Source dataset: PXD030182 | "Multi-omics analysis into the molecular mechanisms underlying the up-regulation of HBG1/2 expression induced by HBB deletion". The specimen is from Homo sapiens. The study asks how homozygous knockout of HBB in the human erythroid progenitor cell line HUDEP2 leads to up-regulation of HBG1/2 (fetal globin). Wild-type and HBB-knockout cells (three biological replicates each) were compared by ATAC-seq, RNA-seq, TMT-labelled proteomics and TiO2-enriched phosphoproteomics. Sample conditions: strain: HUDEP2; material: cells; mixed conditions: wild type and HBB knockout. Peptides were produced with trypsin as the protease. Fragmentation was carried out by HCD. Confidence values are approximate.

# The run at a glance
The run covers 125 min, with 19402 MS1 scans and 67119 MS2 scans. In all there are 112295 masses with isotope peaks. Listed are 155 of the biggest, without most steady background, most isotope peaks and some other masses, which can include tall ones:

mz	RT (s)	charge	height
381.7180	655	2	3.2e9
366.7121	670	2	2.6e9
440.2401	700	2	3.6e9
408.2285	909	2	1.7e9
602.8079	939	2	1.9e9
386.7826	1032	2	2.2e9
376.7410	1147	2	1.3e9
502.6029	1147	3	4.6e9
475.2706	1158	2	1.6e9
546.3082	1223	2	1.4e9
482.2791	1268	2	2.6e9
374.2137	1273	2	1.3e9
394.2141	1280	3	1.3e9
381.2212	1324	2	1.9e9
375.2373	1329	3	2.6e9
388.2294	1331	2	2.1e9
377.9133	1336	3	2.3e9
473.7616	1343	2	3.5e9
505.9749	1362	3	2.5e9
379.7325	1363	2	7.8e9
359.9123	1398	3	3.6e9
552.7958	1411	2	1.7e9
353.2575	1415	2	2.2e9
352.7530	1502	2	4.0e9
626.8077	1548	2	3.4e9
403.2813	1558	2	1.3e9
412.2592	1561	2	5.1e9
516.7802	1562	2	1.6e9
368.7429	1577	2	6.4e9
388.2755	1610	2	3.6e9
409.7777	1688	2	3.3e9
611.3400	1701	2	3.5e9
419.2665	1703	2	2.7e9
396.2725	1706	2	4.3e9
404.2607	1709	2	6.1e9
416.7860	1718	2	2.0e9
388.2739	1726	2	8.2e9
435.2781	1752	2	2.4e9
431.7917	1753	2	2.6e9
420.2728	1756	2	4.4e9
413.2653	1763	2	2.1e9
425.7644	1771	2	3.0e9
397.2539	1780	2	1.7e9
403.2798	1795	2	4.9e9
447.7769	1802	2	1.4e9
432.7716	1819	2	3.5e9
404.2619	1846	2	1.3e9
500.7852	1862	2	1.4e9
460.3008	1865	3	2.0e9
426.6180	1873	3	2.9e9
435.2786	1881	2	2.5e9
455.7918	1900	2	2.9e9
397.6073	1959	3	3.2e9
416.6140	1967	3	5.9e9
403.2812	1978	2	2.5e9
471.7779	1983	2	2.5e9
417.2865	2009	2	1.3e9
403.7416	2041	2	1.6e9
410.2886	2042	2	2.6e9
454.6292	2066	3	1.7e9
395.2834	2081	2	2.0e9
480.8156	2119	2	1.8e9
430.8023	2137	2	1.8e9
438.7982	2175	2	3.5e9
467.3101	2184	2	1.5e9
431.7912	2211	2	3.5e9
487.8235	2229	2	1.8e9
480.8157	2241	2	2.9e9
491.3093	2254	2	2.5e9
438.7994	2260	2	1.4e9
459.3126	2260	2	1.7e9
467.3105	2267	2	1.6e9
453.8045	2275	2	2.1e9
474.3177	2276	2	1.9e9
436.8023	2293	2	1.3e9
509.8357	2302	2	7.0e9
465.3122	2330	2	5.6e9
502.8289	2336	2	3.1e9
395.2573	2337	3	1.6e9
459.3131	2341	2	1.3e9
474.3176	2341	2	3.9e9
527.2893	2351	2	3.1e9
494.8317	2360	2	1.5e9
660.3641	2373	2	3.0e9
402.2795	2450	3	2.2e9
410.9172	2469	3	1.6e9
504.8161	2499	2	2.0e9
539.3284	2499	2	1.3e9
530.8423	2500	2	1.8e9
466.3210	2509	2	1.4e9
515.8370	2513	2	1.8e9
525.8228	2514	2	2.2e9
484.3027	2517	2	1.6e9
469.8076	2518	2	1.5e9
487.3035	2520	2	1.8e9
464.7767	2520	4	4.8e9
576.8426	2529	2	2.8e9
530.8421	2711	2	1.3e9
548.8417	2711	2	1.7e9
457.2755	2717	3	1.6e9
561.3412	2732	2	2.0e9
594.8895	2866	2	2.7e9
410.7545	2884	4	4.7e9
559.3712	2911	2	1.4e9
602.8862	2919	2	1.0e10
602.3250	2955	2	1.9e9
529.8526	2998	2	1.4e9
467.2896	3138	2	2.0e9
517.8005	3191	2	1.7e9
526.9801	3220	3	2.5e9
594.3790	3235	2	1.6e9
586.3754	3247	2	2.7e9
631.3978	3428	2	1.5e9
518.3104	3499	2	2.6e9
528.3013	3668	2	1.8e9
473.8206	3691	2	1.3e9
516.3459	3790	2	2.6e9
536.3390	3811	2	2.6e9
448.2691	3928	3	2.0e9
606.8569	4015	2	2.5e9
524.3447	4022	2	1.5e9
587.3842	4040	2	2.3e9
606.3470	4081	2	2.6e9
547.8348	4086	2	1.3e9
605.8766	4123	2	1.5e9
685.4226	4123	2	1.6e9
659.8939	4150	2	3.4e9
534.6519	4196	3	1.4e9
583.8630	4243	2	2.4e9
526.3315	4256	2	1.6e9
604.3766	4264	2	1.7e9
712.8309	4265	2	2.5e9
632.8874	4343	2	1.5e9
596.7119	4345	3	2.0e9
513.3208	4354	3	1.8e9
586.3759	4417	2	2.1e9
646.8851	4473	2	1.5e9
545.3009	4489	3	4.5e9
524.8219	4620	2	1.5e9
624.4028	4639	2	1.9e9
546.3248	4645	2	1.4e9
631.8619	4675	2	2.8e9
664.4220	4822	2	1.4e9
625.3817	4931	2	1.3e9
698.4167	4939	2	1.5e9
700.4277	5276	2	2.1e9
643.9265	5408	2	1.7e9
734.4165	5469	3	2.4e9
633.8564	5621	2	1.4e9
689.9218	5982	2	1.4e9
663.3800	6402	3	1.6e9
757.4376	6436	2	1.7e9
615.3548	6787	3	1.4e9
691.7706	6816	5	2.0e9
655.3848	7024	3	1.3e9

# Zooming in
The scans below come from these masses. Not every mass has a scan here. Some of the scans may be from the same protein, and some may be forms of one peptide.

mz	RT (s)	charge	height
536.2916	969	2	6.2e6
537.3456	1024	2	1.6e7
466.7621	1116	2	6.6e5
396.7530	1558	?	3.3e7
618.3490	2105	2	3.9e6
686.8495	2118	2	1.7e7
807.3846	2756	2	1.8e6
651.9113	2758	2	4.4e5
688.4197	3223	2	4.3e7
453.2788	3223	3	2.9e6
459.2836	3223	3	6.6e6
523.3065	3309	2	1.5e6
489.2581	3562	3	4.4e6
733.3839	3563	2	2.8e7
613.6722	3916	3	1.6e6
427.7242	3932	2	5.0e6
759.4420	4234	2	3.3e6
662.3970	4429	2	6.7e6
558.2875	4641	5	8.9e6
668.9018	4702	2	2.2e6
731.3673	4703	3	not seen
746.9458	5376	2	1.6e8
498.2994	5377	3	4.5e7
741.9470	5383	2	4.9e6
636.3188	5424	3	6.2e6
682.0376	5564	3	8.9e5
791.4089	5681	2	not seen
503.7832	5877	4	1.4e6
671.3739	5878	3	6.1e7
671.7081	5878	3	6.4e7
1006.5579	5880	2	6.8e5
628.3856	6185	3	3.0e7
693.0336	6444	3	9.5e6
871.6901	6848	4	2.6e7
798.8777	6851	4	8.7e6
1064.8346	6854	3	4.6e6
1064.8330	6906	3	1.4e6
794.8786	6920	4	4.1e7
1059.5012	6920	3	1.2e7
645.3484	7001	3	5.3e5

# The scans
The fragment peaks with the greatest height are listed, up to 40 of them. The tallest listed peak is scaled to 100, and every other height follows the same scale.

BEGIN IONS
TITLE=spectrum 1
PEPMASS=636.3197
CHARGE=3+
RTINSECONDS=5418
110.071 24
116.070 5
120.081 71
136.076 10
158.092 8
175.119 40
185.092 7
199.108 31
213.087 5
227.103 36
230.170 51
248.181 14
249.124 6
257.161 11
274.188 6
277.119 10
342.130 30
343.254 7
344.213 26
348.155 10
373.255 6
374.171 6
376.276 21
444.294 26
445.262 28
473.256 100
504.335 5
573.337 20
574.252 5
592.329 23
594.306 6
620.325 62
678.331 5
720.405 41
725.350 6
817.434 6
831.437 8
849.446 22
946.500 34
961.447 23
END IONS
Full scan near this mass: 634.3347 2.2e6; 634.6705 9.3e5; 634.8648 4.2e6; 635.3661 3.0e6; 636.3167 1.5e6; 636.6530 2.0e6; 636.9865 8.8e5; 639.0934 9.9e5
ID: (tmt)-NEFPEDPEFEAVVR
Confidence in the match: very strong
From: Phosphatidylinositol 4-kinase type 2-alpha (PI4K2A, Q9BTU6)
Peak annotations: 175.119 -> y1, 274.188 -> y2, 373.255 -> y3, 444.294 -> y4, 573.337 -> y5, 720.405 -> y6, 849.446 -> y7, 946.500 -> y8, 344.213 -> b1, 473.256 -> b2, 620.325 -> b3, 961.447 -> b6, 158.092 -> y1-NH3, 257.161 -> y2-NH3, 831.437 -> y7-H2O, 445.262 -> a2, 592.329 -> a3, 185.092 -> int. DP-CO, 199.108 -> int. PE-CO, 213.087 -> int. DP, 227.103 -> int. PE, 249.124 -> int. EF-CO, 277.119 -> int. EF, 342.130 -> int. PED, 348.155 -> int. FEA, 374.171 -> int. EFP, 574.252 -> int. PEFEA, 120.081 -> imm F, 230.170 -> cleaved tag

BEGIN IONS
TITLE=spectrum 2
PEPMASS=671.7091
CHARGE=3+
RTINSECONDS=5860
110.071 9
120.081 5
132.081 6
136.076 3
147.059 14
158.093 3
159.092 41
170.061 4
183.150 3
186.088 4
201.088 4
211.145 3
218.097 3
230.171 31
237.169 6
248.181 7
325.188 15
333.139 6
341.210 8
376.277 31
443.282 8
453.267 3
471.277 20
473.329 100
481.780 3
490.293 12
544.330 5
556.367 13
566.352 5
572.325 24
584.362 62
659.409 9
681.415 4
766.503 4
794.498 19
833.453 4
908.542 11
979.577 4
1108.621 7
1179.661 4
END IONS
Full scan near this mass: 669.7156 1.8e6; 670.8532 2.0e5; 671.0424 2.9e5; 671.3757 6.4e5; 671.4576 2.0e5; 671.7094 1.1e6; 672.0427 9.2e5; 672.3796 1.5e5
ID: [+229.1629]-PGSLPLNAEAC[+71.0371]WPK[+229.1629] at M+1
Confidence in the match: strong
From: Hydroxymethylglutaryl-CoA synthase, cytoplasmic (HMGCS1, Q01581)
Peak annotations: 376.277 -> y1, 473.329 -> y2, 237.169 -> y2++, 659.409 -> y3, 833.453 -> y4, 471.277 -> b3, 584.362 -> b4, 681.415 -> b5, 794.498 -> b6, 908.542 -> b7, 979.577 -> b8, 1108.621 -> b9, 1179.661 -> b10, 453.267 -> b3-H2O, 566.352 -> b4-H2O, 443.282 -> a3, 556.367 -> a4, 766.503 -> a6, 158.093 -> int. NA-CO, 183.150 -> int. LP-CO, 186.088 -> int. NA, 201.088 -> int. AE, 211.145 -> int. LP, 325.188 -> int. PLN, 159.092 -> imm W, 230.171 -> cleaved tag

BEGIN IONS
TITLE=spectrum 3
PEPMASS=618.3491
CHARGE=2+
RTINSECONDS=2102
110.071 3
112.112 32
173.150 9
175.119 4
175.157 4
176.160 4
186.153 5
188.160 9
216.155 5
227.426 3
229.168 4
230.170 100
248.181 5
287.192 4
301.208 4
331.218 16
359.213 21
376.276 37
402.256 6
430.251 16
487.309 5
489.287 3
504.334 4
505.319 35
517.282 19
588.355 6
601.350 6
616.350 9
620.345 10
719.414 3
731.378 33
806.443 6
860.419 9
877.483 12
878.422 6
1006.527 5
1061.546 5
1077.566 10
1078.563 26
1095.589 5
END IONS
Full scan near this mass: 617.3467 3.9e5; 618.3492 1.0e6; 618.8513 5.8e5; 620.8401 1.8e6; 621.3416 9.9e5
ID: (tmt)-EASVDEK(tmt)
Confidence in the match: very strong
From: Probable tRNA (uracil-O(2)-)-methyltransferase (TRMT44, Q8IYL2)
Peak annotations: 376.276 -> y1, 505.319 -> y2, 620.345 -> y3, 719.414 -> y4, 806.443 -> y5, 877.483 -> y6, 359.213 -> b1, 430.251 -> b2, 517.282 -> b3, 616.350 -> b4, 731.378 -> b5, 860.419 -> b6, 487.309 -> y2-H2O, 331.218 -> a1, 402.256 -> a2, 489.287 -> a3, 588.355 -> a4, 230.170 -> cleaved tag

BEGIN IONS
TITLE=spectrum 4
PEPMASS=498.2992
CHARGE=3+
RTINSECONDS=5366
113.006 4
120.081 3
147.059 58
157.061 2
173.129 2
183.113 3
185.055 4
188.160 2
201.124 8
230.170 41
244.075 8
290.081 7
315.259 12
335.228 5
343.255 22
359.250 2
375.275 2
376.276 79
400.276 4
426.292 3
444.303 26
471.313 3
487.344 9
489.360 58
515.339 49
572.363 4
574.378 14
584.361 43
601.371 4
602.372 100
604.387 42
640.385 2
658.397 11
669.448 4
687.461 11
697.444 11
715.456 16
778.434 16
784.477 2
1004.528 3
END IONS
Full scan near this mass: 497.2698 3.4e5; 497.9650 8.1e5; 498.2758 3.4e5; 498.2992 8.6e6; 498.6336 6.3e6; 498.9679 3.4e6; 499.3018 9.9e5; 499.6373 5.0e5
ID: [+229.1629]-ITASLC[+71.0371]DLK[+229.1629]
Confidence in the match: strong
From: Hydroxymethylglutaryl-CoA synthase, cytoplasmic (HMGCS1, Q01581)
Peak annotations: 376.276 -> y1, 489.360 -> y2, 604.387 -> y3, 778.434 -> y4, 343.255 -> b1, 444.303 -> b2, 515.339 -> b3, 602.372 -> b4, 715.456 -> b5, 1004.528 -> b7, 359.250 -> y1-NH3, 426.292 -> b2-H2O, 584.361 -> b4-H2O, 697.444 -> b5-H2O, 315.259 -> a1, 487.344 -> a3, 574.378 -> a4, 687.461 -> a5, 173.129 -> int. SL-CO, 183.113 -> int. SL-H2O, 201.124 -> int. SL, 290.081 -> int. C[+71.0371]D, 230.170 -> cleaved tag

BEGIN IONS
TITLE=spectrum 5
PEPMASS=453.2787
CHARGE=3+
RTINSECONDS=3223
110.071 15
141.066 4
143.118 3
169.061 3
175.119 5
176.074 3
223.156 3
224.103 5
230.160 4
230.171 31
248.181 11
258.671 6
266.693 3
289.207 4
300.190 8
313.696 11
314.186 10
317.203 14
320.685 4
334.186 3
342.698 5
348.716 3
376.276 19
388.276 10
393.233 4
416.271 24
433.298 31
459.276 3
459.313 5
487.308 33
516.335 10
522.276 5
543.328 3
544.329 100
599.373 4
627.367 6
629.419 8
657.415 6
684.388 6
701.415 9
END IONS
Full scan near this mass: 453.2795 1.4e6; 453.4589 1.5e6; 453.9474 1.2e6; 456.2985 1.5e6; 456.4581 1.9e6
ID: (tmt)-SVAGIGQT(-h2o)GK(tmt)
Confidence in the match: strong
From: Scavenger receptor class B member 1 (SCARB1, Q8WTV0)
Peak annotations: 376.276 -> y1, 433.298 -> y2, 516.335 -> y3, 258.671 -> y3++, 701.415 -> y5, 317.203 -> b1, 416.271 -> b2, 487.308 -> b3, 544.329 -> b4, 657.415 -> b5, 627.367 -> y4-NH3, 313.696 -> y4-H2O++, 314.186 -> y4-NH3++, 684.388 -> y5-NH3, 342.698 -> y5-NH3++, 289.207 -> a1, 388.276 -> a2, 459.313 -> a3, 629.419 -> a5, 141.066 -> int. T(-h2o)G, 230.171 -> cleaved tag

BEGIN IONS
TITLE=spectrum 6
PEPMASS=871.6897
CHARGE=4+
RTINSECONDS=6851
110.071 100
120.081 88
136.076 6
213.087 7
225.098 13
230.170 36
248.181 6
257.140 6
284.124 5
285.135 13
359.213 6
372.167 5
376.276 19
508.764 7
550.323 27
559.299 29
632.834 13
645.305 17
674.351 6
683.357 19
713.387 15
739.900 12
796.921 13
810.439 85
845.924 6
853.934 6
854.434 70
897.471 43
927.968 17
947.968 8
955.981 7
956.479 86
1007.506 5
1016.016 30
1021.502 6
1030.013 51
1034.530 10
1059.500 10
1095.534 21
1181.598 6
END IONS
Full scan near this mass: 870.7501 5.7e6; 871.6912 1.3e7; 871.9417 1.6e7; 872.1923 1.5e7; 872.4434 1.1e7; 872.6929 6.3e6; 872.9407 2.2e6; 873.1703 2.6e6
ID: [+229.1629]-EGNDK[+229.1629]DFTLNDFGFMIFHSPYC[+71.0371]K[+229.1629]
Confidence in the match: strong
From: Hydroxymethylglutaryl-CoA synthase, cytoplasmic (HMGCS1, Q01581)
Peak annotations: 376.276 -> y1, 550.323 -> y2, 713.387 -> y3, 810.439 -> y4, 897.471 -> y5, 1034.530 -> y6, 1181.598 -> y7, 359.213 -> b1, 645.305 -> b4, 559.299 -> b6++, 632.834 -> b7++, 683.357 -> b8++, 739.900 -> b9++, 796.921 -> b10++, 854.434 -> b11++, 927.968 -> b12++, 956.479 -> b13++, 1030.013 -> b14++, 1095.534 -> b15++, 508.764 -> y6-H2O++, 674.351 -> b8-H2O++, 845.924 -> b11-NH3++, 947.968 -> b13-NH3++, 1021.502 -> b14-NH3++, 225.098 -> int. HS, 257.140 -> int. FH-CO, 285.135 -> int. FH, 372.167 -> int. FHS, 110.071 -> imm H, 120.081 -> imm F, 136.076 -> imm Y, 230.170 -> cleaved tag

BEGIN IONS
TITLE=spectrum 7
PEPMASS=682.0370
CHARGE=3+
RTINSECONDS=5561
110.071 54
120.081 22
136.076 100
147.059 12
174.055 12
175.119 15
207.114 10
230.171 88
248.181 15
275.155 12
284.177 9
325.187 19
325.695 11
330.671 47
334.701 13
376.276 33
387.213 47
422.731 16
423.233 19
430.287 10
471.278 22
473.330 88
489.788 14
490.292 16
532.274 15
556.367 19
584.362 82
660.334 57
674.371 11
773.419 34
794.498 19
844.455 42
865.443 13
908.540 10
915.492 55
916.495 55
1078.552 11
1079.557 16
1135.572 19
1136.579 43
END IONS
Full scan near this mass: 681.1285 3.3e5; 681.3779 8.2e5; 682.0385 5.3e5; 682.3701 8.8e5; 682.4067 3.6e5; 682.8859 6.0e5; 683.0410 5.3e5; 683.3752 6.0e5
ID: [+229.1629]-PGSLPLNAEAC[+71.0371]W[+31.9898]PK[+229.1629]
Confidence in the match: weak
From: Hydroxymethylglutaryl-CoA synthase, cytoplasmic (HMGCS1, Q01581), if the peptide is right
Peak annotations: 376.276 -> y1, 473.330 -> y2, 865.443 -> y4, 471.278 -> b3, 584.362 -> b4, 794.498 -> b6, 908.540 -> b7, 674.371 -> y3-NH3, 556.367 -> a4, 325.187 -> int. PLN, 230.171 -> cleaved tag

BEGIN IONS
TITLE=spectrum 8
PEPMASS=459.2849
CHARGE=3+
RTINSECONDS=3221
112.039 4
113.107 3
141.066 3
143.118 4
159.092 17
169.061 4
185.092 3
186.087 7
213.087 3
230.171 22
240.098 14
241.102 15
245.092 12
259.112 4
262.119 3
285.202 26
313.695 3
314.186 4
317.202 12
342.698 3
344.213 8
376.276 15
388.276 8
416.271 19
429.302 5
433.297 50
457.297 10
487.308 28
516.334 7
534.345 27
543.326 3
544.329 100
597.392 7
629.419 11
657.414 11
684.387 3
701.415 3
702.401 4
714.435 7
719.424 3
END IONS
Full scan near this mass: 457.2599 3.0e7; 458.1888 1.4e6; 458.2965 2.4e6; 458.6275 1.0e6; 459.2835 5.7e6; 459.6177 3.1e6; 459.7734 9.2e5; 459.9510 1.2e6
Relative to scan 5, the neutral mass is about 18.02 Da heavier. Recurring here: scan 5's b1, b2, b3, b4, b5, y1 and y2. Shifted by that mass: that scan's y3 to 534.345, y5 to 719.424.
ID: (tmt)-SVAGIGQTGK(tmt)
Confidence in the match: strong
From: Scavenger receptor class B member 1 (SCARB1, Q8WTV0)
Peak annotations: 376.276 -> y1, 433.297 -> y2, 534.345 -> y3, 719.424 -> y5, 317.202 -> b1, 416.271 -> b2, 487.308 -> b3, 544.329 -> b4, 657.414 -> b5, 714.435 -> b6, 516.334 -> y3-H2O, 701.415 -> y5-H2O, 702.401 -> y5-NH3, 388.276 -> a2, 629.419 -> a5, 186.087 -> int. GQ, 230.171 -> cleaved tag

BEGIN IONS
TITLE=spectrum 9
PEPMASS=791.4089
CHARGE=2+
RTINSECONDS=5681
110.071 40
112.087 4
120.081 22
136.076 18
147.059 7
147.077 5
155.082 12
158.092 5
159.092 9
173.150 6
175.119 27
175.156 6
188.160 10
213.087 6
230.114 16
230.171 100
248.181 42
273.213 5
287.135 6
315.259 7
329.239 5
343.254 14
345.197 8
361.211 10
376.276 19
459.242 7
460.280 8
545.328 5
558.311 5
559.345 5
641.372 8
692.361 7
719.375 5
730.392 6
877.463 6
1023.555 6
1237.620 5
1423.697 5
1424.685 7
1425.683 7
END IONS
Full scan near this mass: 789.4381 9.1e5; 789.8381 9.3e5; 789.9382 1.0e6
ID: [+229.1629]-DNVATFIGWC[+71.0371]R
Confidence in the match: strong
From: GAS2-like protein 1 (GAS2L1, Q99501)
Peak annotations: 175.119 -> y1, 1237.620 -> y10, 345.197 -> b1, 459.242 -> b2, 558.311 -> b3, 730.392 -> b5, 877.463 -> b6, 158.092 -> y1-NH3, 112.087 -> imm R-NH3, 120.081 -> imm F, 159.092 -> imm W, 230.171 -> cleaved tag

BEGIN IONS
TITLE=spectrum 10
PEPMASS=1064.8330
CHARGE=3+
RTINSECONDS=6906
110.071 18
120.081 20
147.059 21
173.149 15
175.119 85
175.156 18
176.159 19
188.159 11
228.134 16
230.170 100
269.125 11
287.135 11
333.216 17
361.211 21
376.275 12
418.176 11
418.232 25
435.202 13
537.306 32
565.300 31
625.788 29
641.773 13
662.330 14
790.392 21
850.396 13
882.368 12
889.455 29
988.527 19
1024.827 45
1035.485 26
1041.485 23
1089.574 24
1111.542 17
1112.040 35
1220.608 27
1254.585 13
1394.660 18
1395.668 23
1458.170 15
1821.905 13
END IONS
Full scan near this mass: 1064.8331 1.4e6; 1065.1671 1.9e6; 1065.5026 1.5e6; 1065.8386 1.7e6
ID: [+229.1629]-MGFC[+71.0371]TDREDINSLC[+71.0371]M[+15.9949]TVVQNLMER
Confidence in the match: weak
Runners-up: [+229.1629]-M[+15.9949]GFC[+71.0371]TDREDINSLC[+71.0371]MTVVQNLMER (weak)
These differ only in where the modification sits.
From: Hydroxymethylglutaryl-CoA synthase, cytoplasmic (HMGCS1, Q01581)
Peak annotations, assuming the first: 175.119 -> y1, 435.202 -> y3, 662.330 -> y5, 790.392 -> y6, 889.455 -> y7, 988.527 -> y8, 1089.574 -> y9, 1041.485 -> y17++, 361.211 -> b1, 418.232 -> b2, 565.300 -> b3, 287.135 -> y2-NH3, 418.176 -> y3-NH3, 333.216 -> a1, 537.306 -> a3, 228.134 -> int. IN, 120.081 -> imm F, 230.170 -> cleaved tag

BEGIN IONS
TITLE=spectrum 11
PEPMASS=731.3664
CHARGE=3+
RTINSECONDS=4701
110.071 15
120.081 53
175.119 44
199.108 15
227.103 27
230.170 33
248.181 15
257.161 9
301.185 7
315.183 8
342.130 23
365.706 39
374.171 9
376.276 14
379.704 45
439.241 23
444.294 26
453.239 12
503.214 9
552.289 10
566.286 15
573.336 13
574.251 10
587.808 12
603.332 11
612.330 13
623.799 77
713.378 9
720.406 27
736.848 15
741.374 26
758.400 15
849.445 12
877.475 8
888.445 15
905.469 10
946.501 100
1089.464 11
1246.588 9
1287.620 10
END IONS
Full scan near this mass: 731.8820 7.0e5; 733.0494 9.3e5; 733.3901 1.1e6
Against scan 1, the neutral mass is about 285.14 Da heavier. Recurring here: scan 1's y1, y4, y5, y6, y7 and y8. Shifted by that mass: scan 1's b2 to 758.400 (b4 here), b3 to 905.469 (b5 here), b6 to 1246.588 (b8 here).
ID: (tmt)-ERNEFPEDPEFEAVVR
Confidence in the match: very strong
From: Phosphatidylinositol 4-kinase type 2-alpha (PI4K2A, Q9BTU6)
Peak annotations: 175.119 -> y1, 444.294 -> y4, 573.336 -> y5, 720.406 -> y6, 849.445 -> y7, 946.501 -> y8, 1287.620 -> y11, 315.183 -> b3++, 758.400 -> b4, 379.704 -> b4++, 905.469 -> b5, 453.239 -> b5++, 566.286 -> b7++, 1246.588 -> b8, 623.799 -> b8++, 736.848 -> b10++, 257.161 -> y2-NH3, 612.330 -> b3-NH3, 741.374 -> b4-NH3, 888.445 -> b5-NH3, 877.475 -> a5, 199.108 -> int. PE-CO, 227.103 -> int. PE, 342.130 -> int. PED, 374.171 -> int. EFP, 503.214 -> int. EFPE, 574.251 -> int. PEFEA, 120.081 -> imm F, 230.170 -> cleaved tag

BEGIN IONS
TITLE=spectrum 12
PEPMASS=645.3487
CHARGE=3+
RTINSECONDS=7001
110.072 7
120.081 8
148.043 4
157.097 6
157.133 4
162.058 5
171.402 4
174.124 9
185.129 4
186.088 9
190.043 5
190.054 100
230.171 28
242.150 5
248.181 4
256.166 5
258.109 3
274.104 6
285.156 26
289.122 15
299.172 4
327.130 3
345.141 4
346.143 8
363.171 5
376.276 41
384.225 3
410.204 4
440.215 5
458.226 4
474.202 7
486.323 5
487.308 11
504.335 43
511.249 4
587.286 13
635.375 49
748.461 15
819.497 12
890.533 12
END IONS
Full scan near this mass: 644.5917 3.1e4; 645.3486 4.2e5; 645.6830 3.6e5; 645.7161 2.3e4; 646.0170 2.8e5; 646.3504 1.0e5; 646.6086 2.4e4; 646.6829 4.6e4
ID: (ac)-M(ox)VGQLSEGAIAAIMQK(tmt)
Confidence in the match: very strong
From: Replication protein A 70 kDa DNA-binding subunit (RPA1, P27694)
Peak annotations: 376.276 -> y1, 504.335 -> y2, 635.375 -> y3, 748.461 -> y4, 819.497 -> y5, 890.533 -> y6, 190.054 -> b1, 289.122 -> b2, 346.143 -> b3, 474.202 -> b4, 587.286 -> b5, 486.323 -> y2-H2O, 487.308 -> y2-NH3, 410.204 -> b4-CH4SO, 162.058 -> a1, 157.097 -> int. VG, 157.133 -> int. AI-CO, 185.129 -> int. AI, 186.088 -> int. GQ, 242.150 -> int. QL, 256.166 -> int. AIA, 258.109 -> int. EGA, 274.104 -> int. SEG, 285.156 -> int. VGQ, 299.172 -> int. GQL, 345.141 -> int. SEGA, 458.226 -> int. QLSE, 230.171 -> cleaved tag

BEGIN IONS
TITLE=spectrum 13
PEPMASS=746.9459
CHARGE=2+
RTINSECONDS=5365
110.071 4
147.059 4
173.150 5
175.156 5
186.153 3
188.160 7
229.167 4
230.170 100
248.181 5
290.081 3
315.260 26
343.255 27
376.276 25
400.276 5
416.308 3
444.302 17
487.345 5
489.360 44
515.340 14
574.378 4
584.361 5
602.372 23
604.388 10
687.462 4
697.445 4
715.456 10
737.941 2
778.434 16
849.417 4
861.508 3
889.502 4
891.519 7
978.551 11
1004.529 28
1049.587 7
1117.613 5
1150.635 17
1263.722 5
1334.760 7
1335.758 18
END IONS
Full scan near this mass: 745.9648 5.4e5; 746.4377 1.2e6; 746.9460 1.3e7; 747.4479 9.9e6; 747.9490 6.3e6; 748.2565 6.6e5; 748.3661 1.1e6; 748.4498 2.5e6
Same neutral mass as scan 4, at another charge and at about the same time. The peaks in common include scan 4's b3, b4, b5, b7, y1, y2, y3 and y4.
ID: [+229.1629]-ITASLC[+71.0371]DLK[+229.1629]
Confidence in the match: strong
From: Hydroxymethylglutaryl-CoA synthase, cytoplasmic (HMGCS1, Q01581)
Peak annotations: 376.276 -> y1, 489.360 -> y2, 604.388 -> y3, 778.434 -> y4, 891.519 -> y5, 978.551 -> y6, 1049.587 -> y7, 1150.635 -> y8, 343.255 -> b1, 444.302 -> b2, 515.340 -> b3, 602.372 -> b4, 715.456 -> b5, 889.502 -> b6, 1004.529 -> b7, 1117.613 -> b8, 584.361 -> b4-H2O, 697.445 -> b5-H2O, 315.260 -> a1, 416.308 -> a2, 487.345 -> a3, 574.378 -> a4, 687.462 -> a5, 861.508 -> a6, 737.941 -> parent-H2O++, 290.081 -> int. C[+71.0371]D, 230.170 -> cleaved tag

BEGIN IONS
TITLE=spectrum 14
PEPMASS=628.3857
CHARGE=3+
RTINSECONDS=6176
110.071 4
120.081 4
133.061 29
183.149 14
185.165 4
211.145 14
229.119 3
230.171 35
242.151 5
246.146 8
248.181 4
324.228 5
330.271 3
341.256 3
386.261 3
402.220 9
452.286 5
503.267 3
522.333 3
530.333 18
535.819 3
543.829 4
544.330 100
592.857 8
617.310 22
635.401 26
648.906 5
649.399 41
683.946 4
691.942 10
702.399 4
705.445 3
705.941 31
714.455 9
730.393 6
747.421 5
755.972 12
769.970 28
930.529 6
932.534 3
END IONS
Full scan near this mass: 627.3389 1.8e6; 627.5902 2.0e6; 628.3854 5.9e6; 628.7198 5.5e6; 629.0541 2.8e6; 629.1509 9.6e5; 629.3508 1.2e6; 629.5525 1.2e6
ID: (tmt)-GDTNIK(tmt)PILQVIN
Confidence in the match: very strong
From: Replication protein A 70 kDa DNA-binding subunit (RPA1, P27694)
Peak annotations: 133.061 -> y1, 246.146 -> y2, 402.220 -> b2, 503.267 -> b3, 617.310 -> b4, 730.393 -> b5, 544.330 -> b6++, 592.857 -> b7++, 649.399 -> b8++, 705.941 -> b9++, 769.970 -> b10++, 229.119 -> y2-NH3, 535.819 -> b6-NH3++, 702.399 -> a5, 183.149 -> int. PI-CO, 211.145 -> int. PI, 242.151 -> int. LQ, 324.228 -> int. PIL, 452.286 -> int. PILQ, 230.171 -> cleaved tag

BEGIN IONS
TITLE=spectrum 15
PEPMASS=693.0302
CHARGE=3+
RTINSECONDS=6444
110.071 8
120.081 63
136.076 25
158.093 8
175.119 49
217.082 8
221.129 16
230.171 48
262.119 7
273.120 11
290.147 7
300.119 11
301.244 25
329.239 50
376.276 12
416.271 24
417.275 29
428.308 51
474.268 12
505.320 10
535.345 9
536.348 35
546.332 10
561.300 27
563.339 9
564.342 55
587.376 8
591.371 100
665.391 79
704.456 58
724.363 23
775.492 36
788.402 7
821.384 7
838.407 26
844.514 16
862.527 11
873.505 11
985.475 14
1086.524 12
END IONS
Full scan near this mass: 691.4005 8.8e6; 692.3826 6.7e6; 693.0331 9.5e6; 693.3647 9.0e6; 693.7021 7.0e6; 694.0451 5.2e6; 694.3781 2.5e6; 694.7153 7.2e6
ID: (tmt)-VVYLASETFNYSAIDR
Confidence in the match: very strong
From: Phosphatidylinositol 4-kinase type 2-alpha (PI4K2A, Q9BTU6)
Peak annotations: 175.119 -> y1, 290.147 -> y2, 474.268 -> y4, 561.300 -> y5, 724.363 -> y6, 838.407 -> y7, 985.475 -> y8, 1086.524 -> y9, 329.239 -> b1, 428.308 -> b2, 591.371 -> b3, 704.456 -> b4, 775.492 -> b5, 862.527 -> b6, 158.093 -> y1-NH3, 273.120 -> y2-NH3, 821.384 -> y7-NH3, 844.514 -> b6-H2O, 301.244 -> a1, 217.082 -> int. SE, 262.119 -> int. FN, 120.081 -> imm F, 136.076 -> imm Y, 230.171 -> cleaved tag

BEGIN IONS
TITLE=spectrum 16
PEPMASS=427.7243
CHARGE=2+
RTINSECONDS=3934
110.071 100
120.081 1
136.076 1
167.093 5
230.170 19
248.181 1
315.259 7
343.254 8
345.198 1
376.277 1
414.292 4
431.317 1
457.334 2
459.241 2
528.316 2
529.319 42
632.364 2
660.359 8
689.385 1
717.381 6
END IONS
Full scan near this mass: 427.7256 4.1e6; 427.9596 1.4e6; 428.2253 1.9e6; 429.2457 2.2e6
ID: no reliable match

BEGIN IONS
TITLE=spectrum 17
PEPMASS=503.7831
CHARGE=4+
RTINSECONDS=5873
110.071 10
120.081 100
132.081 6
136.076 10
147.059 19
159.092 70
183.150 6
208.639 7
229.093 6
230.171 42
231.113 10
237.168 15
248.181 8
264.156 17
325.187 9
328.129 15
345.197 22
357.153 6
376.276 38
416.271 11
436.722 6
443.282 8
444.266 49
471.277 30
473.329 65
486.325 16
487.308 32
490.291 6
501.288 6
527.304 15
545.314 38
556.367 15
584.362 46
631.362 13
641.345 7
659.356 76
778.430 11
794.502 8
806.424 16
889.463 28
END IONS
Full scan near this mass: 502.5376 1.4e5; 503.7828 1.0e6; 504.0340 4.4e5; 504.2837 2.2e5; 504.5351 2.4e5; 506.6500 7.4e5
ID: [+229.1629]-PGSLPLNAEAC[+71.0371]WPK[+229.1629]
Confidence in the match: strong
From: Hydroxymethylglutaryl-CoA synthase, cytoplasmic (HMGCS1, Q01581)
Peak annotations: 376.276 -> y1, 473.329 -> y2, 237.168 -> y2++, 471.277 -> b3, 584.362 -> b4, 794.502 -> b6, 806.424 -> y12-NH3++, 443.282 -> a3, 556.367 -> a4, 325.187 -> int. PLN, 159.092 -> imm W, 230.171 -> cleaved tag

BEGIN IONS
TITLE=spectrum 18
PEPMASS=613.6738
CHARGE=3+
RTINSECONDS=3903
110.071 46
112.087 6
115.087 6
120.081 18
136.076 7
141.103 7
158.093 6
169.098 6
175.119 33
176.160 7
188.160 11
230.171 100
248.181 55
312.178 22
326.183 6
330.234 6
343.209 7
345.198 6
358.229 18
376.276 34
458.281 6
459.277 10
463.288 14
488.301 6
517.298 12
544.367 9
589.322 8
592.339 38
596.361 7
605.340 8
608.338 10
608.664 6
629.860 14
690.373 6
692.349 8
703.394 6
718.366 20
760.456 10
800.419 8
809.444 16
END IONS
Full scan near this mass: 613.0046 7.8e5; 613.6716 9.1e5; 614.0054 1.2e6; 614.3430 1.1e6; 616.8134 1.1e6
ID: (tmt)-GM(ox)FPGEQFK(tmt)PAR
Confidence in the match: strong
From: 1-acyl-sn-glycerol-3-phosphate acyltransferase gamma (AGPAT3, Q9NRZ7)
Peak annotations: 175.119 -> y1, 343.209 -> y3, 488.301 -> y6++, 629.860 -> y9++, 703.394 -> y10++, 158.093 -> y1-NH3, 326.183 -> y3-NH3, 517.298 -> b3-CH4SO, 800.419 -> b6-CH4SO, 592.339 -> parent-CH4SO+++, 112.087 -> imm R-NH3, 120.081 -> imm F, 230.171 -> cleaved tag

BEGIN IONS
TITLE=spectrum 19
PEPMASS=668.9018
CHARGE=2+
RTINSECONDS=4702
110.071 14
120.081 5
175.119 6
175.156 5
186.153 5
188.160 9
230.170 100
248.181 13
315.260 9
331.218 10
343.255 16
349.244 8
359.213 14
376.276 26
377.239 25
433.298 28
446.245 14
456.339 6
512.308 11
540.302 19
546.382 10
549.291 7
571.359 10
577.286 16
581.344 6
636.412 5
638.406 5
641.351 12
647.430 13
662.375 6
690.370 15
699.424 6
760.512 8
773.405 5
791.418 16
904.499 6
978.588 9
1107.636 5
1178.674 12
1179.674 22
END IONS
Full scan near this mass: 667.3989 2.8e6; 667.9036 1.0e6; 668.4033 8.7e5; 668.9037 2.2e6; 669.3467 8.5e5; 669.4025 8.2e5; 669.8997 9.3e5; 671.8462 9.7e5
ID: (tmt)-ESMLTLGK(tmt)
Confidence in the match: very strong
From: Tyrosyl-DNA phosphodiesterase 1 (TDP1, Q9NUW8)
Peak annotations: 376.276 -> y1, 433.298 -> y2, 546.382 -> y3, 647.430 -> y4, 760.512 -> y5, 978.588 -> y7, 359.213 -> b1, 446.245 -> b2, 577.286 -> b3, 690.370 -> b4, 791.418 -> b5, 904.499 -> b6, 773.405 -> b5-H2O, 331.218 -> a1, 549.291 -> a3, 662.375 -> a4, 230.170 -> cleaved tag

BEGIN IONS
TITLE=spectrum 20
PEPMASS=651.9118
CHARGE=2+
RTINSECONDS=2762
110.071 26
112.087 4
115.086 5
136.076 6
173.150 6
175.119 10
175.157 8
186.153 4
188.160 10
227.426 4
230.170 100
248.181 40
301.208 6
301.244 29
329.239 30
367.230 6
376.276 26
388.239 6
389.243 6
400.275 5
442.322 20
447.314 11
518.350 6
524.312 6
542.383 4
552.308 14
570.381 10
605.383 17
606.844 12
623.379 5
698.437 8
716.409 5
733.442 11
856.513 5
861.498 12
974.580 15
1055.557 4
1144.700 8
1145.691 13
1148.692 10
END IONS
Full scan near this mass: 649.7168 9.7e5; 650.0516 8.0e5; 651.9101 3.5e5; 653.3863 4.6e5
ID: (tmt)-VAGIAGSAAK(tmt)
Confidence in the match: very strong
From: GAS2-like protein 1 (GAS2L1, Q99501)
Peak annotations: 376.276 -> y1, 447.314 -> y2, 518.350 -> y3, 605.383 -> y4, 733.442 -> y6, 974.580 -> y9, 329.239 -> b1, 400.275 -> b2, 570.381 -> b4, 698.437 -> b6, 856.513 -> b8, 716.409 -> y6-NH3, 301.244 -> a1, 542.383 -> a4, 230.170 -> cleaved tag

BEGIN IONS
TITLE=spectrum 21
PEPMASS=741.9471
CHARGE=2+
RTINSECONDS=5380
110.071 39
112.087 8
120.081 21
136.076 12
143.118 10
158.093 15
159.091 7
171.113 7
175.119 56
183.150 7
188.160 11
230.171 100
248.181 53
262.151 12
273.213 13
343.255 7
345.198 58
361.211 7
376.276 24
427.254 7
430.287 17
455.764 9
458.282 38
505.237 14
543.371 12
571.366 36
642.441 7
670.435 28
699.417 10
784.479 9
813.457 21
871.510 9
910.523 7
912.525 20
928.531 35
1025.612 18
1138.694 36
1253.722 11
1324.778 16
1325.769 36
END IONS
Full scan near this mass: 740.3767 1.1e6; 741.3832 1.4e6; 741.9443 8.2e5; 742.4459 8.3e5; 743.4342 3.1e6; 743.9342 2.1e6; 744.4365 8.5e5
ID: (tmt)-DLLVNSGPLAVR
Confidence in the match: very strong
From: Kinesin-like protein KIF18A (KIF18A, Q8NI77)
Peak annotations: 175.119 -> y1, 699.417 -> y7, 813.457 -> y8, 912.525 -> y9, 1025.612 -> y10, 1138.694 -> y11, 345.198 -> b1, 458.282 -> b2, 571.366 -> b3, 670.435 -> b4, 784.479 -> b5, 871.510 -> b6, 928.531 -> b7, 158.093 -> y1-NH3, 910.523 -> b7-H2O, 430.287 -> a2, 543.371 -> a3, 642.441 -> a4, 143.118 -> int. AV-CO, 171.113 -> int. AV, 112.087 -> imm R-NH3, 230.171 -> cleaved tag

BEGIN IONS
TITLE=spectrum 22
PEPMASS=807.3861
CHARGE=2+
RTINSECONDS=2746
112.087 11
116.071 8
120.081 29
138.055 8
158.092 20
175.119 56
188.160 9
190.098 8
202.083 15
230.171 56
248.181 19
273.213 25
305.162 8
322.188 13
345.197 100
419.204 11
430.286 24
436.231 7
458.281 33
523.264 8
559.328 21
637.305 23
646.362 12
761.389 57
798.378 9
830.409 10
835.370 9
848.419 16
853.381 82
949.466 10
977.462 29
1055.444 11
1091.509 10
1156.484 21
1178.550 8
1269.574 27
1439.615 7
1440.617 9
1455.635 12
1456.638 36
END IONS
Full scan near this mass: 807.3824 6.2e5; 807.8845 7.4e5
ID: (tmt)-DITSDSENSNFR
Confidence in the match: very strong
From: Tumor necrosis factor receptor superfamily member 6 (FAS, P25445)
Peak annotations: 175.119 -> y1, 322.188 -> y2, 436.231 -> y3, 523.264 -> y4, 637.305 -> y5, 853.381 -> y7, 1055.444 -> y9, 1156.484 -> y10, 1269.574 -> y11, 345.197 -> b1, 458.281 -> b2, 559.328 -> b3, 646.362 -> b4, 761.389 -> b5, 848.419 -> b6, 977.462 -> b7, 1091.509 -> b8, 1178.550 -> b9, 158.092 -> y1-NH3, 305.162 -> y2-NH3, 419.204 -> y3-NH3, 835.370 -> y7-H2O, 830.409 -> b6-H2O, 430.286 -> a2, 949.466 -> a7, 798.378 -> parent-H2O++, 202.083 -> int. NS, 112.087 -> imm R-NH3, 120.081 -> imm F, 230.171 -> cleaved tag

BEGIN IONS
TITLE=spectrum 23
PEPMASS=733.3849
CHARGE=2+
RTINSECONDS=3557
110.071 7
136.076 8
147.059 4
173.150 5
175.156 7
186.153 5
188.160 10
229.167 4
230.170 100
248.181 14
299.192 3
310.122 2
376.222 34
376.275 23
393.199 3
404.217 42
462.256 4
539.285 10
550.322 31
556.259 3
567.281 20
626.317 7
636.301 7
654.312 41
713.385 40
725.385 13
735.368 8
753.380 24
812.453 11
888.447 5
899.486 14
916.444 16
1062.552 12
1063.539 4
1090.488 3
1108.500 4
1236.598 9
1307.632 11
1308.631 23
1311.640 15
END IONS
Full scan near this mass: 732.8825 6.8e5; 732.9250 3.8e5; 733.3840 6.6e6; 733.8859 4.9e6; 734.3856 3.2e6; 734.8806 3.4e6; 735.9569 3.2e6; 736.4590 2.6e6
ID: [+229.1629]-C[+71.0371]YSVYC[+71.0371]K[+229.1629]
Confidence in the match: strong
From: Hydroxymethylglutaryl-CoA synthase, cytoplasmic (HMGCS1, Q01581)
Peak annotations: 376.275 -> y1, 550.322 -> y2, 713.385 -> y3, 812.453 -> y4, 899.486 -> y5, 1062.552 -> y6, 404.217 -> b1, 567.281 -> b2, 654.312 -> b3, 753.380 -> b4, 916.444 -> b5, 1090.488 -> b6, 636.301 -> b3-H2O, 735.368 -> b4-H2O, 376.222 -> a1, 539.285 -> a2, 626.317 -> a3, 725.385 -> a4, 888.447 -> a5, 136.076 -> imm Y, 230.170 -> cleaved tag

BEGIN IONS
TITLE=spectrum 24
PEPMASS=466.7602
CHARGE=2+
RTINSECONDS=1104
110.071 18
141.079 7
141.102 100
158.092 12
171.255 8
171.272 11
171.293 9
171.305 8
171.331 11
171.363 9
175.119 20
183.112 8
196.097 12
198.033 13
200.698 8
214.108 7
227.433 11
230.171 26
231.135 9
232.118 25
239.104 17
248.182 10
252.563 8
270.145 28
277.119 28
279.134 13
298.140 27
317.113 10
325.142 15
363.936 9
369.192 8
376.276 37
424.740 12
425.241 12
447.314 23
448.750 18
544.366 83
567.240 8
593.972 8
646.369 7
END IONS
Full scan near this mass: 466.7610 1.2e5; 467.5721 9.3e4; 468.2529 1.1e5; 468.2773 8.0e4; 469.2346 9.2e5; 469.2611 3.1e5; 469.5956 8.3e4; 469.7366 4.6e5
ID: no reliable match

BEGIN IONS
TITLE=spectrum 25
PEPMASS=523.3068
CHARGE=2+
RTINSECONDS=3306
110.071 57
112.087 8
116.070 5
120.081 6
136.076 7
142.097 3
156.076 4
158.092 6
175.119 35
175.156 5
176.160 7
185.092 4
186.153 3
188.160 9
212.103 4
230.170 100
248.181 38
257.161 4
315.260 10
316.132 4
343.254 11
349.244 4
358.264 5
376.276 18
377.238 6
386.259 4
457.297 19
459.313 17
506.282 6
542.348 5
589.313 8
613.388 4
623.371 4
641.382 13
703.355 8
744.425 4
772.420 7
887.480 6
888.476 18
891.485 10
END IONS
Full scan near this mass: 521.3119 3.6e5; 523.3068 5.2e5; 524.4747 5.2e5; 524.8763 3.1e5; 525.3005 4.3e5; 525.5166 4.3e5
ID: (tmt)-INPSMVR
Confidence in the match: very strong
From: Kinesin-like protein KIF18A (KIF18A, Q8NI77)
Peak annotations: 175.119 -> y1, 589.313 -> y5, 703.355 -> y6, 343.254 -> b1, 457.297 -> b2, 641.382 -> b4, 772.420 -> b5, 158.092 -> y1-NH3, 257.161 -> y2-NH3, 623.371 -> b4-H2O, 315.260 -> a1, 613.388 -> a4, 744.425 -> a5, 316.132 -> int. PSM, 112.087 -> imm R-NH3, 230.170 -> cleaved tag

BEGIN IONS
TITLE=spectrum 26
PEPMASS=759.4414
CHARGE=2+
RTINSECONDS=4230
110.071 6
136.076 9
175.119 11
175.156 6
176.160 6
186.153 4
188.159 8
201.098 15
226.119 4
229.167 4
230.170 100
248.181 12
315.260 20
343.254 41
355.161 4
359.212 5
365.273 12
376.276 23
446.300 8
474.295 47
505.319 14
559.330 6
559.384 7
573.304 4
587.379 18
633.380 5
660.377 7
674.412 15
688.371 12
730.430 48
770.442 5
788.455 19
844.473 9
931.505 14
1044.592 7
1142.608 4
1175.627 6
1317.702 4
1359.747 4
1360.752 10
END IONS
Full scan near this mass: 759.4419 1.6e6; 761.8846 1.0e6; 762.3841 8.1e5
ID: (tmt)-LMISNPQEK(tmt)
Confidence in the match: very strong
From: Kinesin-like protein KIF18A (KIF18A, Q8NI77)
Peak annotations: 376.276 -> y1, 505.319 -> y2, 633.380 -> y3, 730.430 -> y4, 844.473 -> y5, 931.505 -> y6, 1044.592 -> y7, 1175.627 -> y8, 343.254 -> b1, 474.295 -> b2, 587.379 -> b3, 674.412 -> b4, 788.455 -> b5, 1142.608 -> b8, 770.442 -> b5-H2O, 315.260 -> a1, 446.300 -> a2, 559.384 -> a3, 226.119 -> int. PQ, 355.161 -> int. PQE, 230.170 -> cleaved tag

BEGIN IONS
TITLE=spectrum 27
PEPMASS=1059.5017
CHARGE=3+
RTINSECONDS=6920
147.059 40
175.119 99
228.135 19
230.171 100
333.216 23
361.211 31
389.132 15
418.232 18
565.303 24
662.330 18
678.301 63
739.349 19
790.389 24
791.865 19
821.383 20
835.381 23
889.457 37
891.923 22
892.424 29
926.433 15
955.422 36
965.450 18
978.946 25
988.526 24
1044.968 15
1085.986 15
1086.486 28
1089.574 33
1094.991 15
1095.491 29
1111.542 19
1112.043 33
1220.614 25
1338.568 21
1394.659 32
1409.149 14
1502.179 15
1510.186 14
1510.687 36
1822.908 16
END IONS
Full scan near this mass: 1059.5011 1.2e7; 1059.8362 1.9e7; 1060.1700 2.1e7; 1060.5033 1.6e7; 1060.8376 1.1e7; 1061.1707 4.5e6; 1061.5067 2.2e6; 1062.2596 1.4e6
ID: [+229.1629]-MGFC[+71.0371]TDREDINSLC[+71.0371]MTVVQNLMER
Confidence in the match: strong
From: Hydroxymethylglutaryl-CoA synthase, cytoplasmic (HMGCS1, Q01581)
Peak annotations: 175.119 -> y1, 662.330 -> y5, 790.389 -> y6, 889.457 -> y7, 988.526 -> y8, 1089.574 -> y9, 1220.614 -> y10, 1394.659 -> y11, 361.211 -> b1, 418.232 -> b2, 565.303 -> b3, 739.349 -> b4, 955.422 -> b6, 678.301 -> b9++, 791.865 -> b11++, 835.381 -> b12++, 891.923 -> b13++, 978.946 -> b14++, 1094.991 -> b16++, 1338.568 -> b9-NH3, 1085.986 -> b16-H2O++, 1086.486 -> b16-NH3++, 333.216 -> a1, 228.135 -> int. IN, 230.171 -> cleaved tag, 892.424 -> b13++ isotope, 1095.491 -> b16++ isotope

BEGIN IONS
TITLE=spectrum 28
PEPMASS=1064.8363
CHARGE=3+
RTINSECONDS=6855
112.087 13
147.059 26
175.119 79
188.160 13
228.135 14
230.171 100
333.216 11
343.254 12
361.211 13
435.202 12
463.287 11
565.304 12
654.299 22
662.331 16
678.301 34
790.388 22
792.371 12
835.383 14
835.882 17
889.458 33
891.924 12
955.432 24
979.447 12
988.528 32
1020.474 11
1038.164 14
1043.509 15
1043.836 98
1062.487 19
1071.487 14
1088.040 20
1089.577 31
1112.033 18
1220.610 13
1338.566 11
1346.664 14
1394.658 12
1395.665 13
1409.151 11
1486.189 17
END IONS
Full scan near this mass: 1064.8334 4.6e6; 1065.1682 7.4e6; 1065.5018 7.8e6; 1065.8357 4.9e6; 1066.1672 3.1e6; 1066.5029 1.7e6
Relative to scan 27, this peptide measures about 16.00 Da heavier. Recurring here: that scan's b12++, b13++, y1, y5, y6, y7, y8 and y9.
ID: [+229.1629]-MGFC[+71.0371]TDREDINSLC[+71.0371]M[+15.9949]TVVQNLMER
Confidence in the match: strong
From: Hydroxymethylglutaryl-CoA synthase, cytoplasmic (HMGCS1, Q01581)
Peak annotations: 175.119 -> y1, 435.202 -> y3, 662.331 -> y5, 790.388 -> y6, 889.458 -> y7, 988.528 -> y8, 1089.577 -> y9, 361.211 -> b1, 565.304 -> b3, 955.432 -> b6, 678.301 -> b9++, 835.383 -> b12++, 891.924 -> b13++, 1346.664 -> y11-CH4SO, 1338.566 -> b9-NH3, 333.216 -> a1, 1043.509 -> parent-CH4SO+++, 112.087 -> imm R-NH3, 230.171 -> cleaved tag, 835.882 -> b12++ isotope

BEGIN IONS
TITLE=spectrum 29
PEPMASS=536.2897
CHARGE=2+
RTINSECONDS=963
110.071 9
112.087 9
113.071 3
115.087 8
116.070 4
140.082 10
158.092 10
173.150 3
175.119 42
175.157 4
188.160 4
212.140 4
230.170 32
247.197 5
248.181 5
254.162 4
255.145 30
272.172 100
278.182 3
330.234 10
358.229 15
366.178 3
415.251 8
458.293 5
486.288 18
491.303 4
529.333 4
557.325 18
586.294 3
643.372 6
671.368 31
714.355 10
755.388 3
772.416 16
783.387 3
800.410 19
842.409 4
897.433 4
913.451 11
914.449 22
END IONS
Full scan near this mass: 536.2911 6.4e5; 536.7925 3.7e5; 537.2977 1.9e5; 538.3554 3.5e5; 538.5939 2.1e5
ID: (tmt)-QGAANEPR
Confidence in the match: very strong
From: Tyrosyl-DNA phosphodiesterase 1 (TDP1, Q9NUW8)
Peak annotations: 175.119 -> y1, 272.172 -> y2, 586.294 -> y5, 714.355 -> y7, 358.229 -> b1, 415.251 -> b2, 486.288 -> b3, 557.325 -> b4, 671.368 -> b5, 800.410 -> b6, 158.092 -> y1-NH3, 254.162 -> y2-H2O, 255.145 -> y2-NH3, 783.387 -> b6-NH3, 330.234 -> a1, 458.293 -> a3, 529.333 -> a4, 643.372 -> a5, 772.416 -> a6, 112.087 -> imm R-NH3, 230.170 -> cleaved tag

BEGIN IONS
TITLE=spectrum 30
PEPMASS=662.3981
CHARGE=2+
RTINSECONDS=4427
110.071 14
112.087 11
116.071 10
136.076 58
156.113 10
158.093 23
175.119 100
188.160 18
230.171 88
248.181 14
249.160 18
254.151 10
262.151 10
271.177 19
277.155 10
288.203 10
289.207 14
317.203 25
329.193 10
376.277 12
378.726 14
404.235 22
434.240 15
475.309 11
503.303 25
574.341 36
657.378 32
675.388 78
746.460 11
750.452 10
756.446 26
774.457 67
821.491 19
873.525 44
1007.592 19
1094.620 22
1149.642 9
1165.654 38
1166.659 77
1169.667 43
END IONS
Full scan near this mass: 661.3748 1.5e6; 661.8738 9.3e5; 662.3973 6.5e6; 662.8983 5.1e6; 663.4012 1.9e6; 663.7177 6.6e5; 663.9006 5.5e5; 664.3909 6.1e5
ID: (tmt)-SSVATVVYLR
Confidence in the match: very strong
From: Replication protein A 70 kDa DNA-binding subunit (RPA1, P27694)
Peak annotations: 175.119 -> y1, 288.203 -> y2, 750.452 -> y6, 821.491 -> y7, 1007.592 -> y9, 317.203 -> b1, 404.235 -> b2, 503.303 -> b3, 574.341 -> b4, 675.388 -> b5, 774.457 -> b6, 873.525 -> b7, 158.093 -> y1-NH3, 271.177 -> y2-NH3, 434.240 -> y3-NH3, 657.378 -> b5-H2O, 756.446 -> b6-H2O, 289.207 -> a1, 475.309 -> a3, 746.460 -> a6, 249.160 -> int. YL-CO, 277.155 -> int. YL, 112.087 -> imm R-NH3, 136.076 -> imm Y, 230.171 -> cleaved tag

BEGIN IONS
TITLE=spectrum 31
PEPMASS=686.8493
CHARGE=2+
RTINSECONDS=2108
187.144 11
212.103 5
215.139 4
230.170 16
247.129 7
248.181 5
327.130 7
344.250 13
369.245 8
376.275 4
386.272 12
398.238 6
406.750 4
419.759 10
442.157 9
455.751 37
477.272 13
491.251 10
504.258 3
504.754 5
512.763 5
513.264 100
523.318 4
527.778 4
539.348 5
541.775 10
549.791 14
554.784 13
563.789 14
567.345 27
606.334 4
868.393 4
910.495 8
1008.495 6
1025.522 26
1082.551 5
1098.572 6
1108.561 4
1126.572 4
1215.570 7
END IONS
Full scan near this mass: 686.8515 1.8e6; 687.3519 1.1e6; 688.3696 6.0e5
ID: (tmt)-RPTPNDDTLD
Confidence in the match: very strong
From: Hydroxymethylglutaryl-CoA synthase, cytoplasmic (HMGCS1, Q01581)
Peak annotations: 247.129 -> y2, 386.272 -> b1, 398.238 -> b5++, 910.495 -> b6, 455.751 -> b6++, 1025.522 -> b7, 513.264 -> b7++, 1126.572 -> b8, 563.789 -> b8++, 567.345 -> b3-NH3, 1008.495 -> b7-NH3, 504.258 -> b7-H2O++, 504.754 -> b7-NH3++, 1108.561 -> b8-H2O, 554.784 -> b8-H2O++, 1098.572 -> a8, 187.144 -> int. TL-CO, 212.103 -> int. PN, 215.139 -> int. TL, 327.130 -> int. PND, 442.157 -> int. PNDD, 230.170 -> cleaved tag

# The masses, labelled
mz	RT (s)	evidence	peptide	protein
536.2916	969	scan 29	(tmt)-QGAANEPR	TDP1
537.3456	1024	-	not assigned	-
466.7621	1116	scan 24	not assigned	-
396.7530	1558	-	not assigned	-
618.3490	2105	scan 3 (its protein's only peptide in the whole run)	(tmt)-EASVDEK(tmt)	TRMT44 (rests on one peptide)
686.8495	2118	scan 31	(tmt)-RPTPNDDTLD	HMGCS1
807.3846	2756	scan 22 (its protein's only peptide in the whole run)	(tmt)-DITSDSENSNFR	FAS (rests on one peptide)
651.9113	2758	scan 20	(tmt)-VAGIAGSAAK(tmt)	GAS2L1
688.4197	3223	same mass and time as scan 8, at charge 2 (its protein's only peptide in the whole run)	(tmt)-SVAGIGQTGK(tmt)	SCARB1 (rests on one peptide)
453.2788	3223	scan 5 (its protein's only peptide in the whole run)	(tmt)-SVAGIGQT(-h2o)GK(tmt)	SCARB1 (rests on one peptide)
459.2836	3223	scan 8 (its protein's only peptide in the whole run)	(tmt)-SVAGIGQTGK(tmt)	SCARB1 (rests on one peptide)
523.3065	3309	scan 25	(tmt)-INPSMVR	KIF18A
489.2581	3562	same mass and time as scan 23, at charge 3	[+229.1629]-C[+71.0371]YSVYC[+71.0371]K[+229.1629]	HMGCS1
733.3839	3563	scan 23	[+229.1629]-C[+71.0371]YSVYC[+71.0371]K[+229.1629]	HMGCS1
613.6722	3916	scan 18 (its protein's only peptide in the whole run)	(tmt)-GM(ox)FPGEQFK(tmt)PAR	AGPAT3 (rests on one peptide)
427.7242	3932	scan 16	not assigned	-
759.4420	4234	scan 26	(tmt)-LMISNPQEK(tmt)	KIF18A
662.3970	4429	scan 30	(tmt)-SSVATVVYLR	RPA1
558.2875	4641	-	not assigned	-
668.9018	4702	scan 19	(tmt)-ESMLTLGK(tmt)	TDP1
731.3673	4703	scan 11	(tmt)-ERNEFPEDPEFEAVVR	PI4K2A
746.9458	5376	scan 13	[+229.1629]-ITASLC[+71.0371]DLK[+229.1629]	HMGCS1
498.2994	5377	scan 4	[+229.1629]-ITASLC[+71.0371]DLK[+229.1629]	HMGCS1
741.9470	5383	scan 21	(tmt)-DLLVNSGPLAVR	KIF18A
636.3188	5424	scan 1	(tmt)-NEFPEDPEFEAVVR	PI4K2A
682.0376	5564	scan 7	[+229.1629]-PGSLPLNAEAC[+71.0371]W[+31.9898]PK[+229.1629] (only a guess)	HMGCS1, if the peptide is right
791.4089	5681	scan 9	[+229.1629]-DNVATFIGWC[+71.0371]R	GAS2L1
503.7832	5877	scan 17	[+229.1629]-PGSLPLNAEAC[+71.0371]WPK[+229.1629]	HMGCS1
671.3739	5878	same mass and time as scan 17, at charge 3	[+229.1629]-PGSLPLNAEAC[+71.0371]WPK[+229.1629]	HMGCS1
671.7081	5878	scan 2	[+229.1629]-PGSLPLNAEAC[+71.0371]WPK[+229.1629] at M+1	HMGCS1
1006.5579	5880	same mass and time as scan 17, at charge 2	[+229.1629]-PGSLPLNAEAC[+71.0371]WPK[+229.1629]	HMGCS1
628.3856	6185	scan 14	(tmt)-GDTNIK(tmt)PILQVIN	RPA1
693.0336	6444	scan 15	(tmt)-VVYLASETFNYSAIDR	PI4K2A
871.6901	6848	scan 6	[+229.1629]-EGNDK[+229.1629]DFTLNDFGFMIFHSPYC[+71.0371]K[+229.1629]	HMGCS1
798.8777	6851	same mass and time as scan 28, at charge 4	[+229.1629]-MGFC[+71.0371]TDREDINSLC[+71.0371]M[+15.9949]TVVQNLMER	HMGCS1
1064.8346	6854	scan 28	[+229.1629]-MGFC[+71.0371]TDREDINSLC[+71.0371]M[+15.9949]TVVQNLMER	HMGCS1
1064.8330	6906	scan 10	[+229.1629]-MGFC[+71.0371]TDREDINSLC[+71.0371]M[+15.9949]TVVQNLMER (site uncertain)	HMGCS1
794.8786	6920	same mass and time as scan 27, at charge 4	[+229.1629]-MGFC[+71.0371]TDREDINSLC[+71.0371]MTVVQNLMER	HMGCS1
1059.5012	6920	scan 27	[+229.1629]-MGFC[+71.0371]TDREDINSLC[+71.0371]MTVVQNLMER	HMGCS1
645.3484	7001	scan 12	(ac)-M(ox)VGQLSEGAIAAIMQK(tmt)	RPA1

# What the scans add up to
- Scans 1, 11 and 15: 3 peptides of Phosphatidylinositol 4-kinase type 2-alpha (PI4K2A, Q9BTU6). These scans cover residues 100-115 and 213-228 of its 479 residues.
- Scans 2, 4, 6, 10, 13, 17, 23, 27, 28 and 31: 6 peptides of Hydroxymethylglutaryl-CoA synthase, cytoplasmic (HMGCS1, Q01581). These scans cover residues 2-15, 56-79, 232-238, 247-269, 401-409 and 469-478 of its 520 residues. Scan 7 may belong here too.
- Scans 9 and 20: 2 peptides of GAS2-like protein 1 (GAS2L1, Q99501). These scans cover residues 5-14 and 101-111 of its 681 residues.
- Scans 12, 14 and 30: 3 peptides of Replication protein A 70 kDa DNA-binding subunit (RPA1, P27694). These scans cover residues 1-29 and 463-472 of its 616 residues.
- Scans 19 and 29: 2 peptides of Tyrosyl-DNA phosphodiesterase 1 (TDP1, Q9NUW8). These scans cover residues 38-45 and 418-425 of its 608 residues.
- Scans 21, 25 and 26: 3 peptides of Kinesin-like protein KIF18A (KIF18A, Q8NI77). These scans cover residues 169-180, 409-417 and 880-886 of its 898 residues.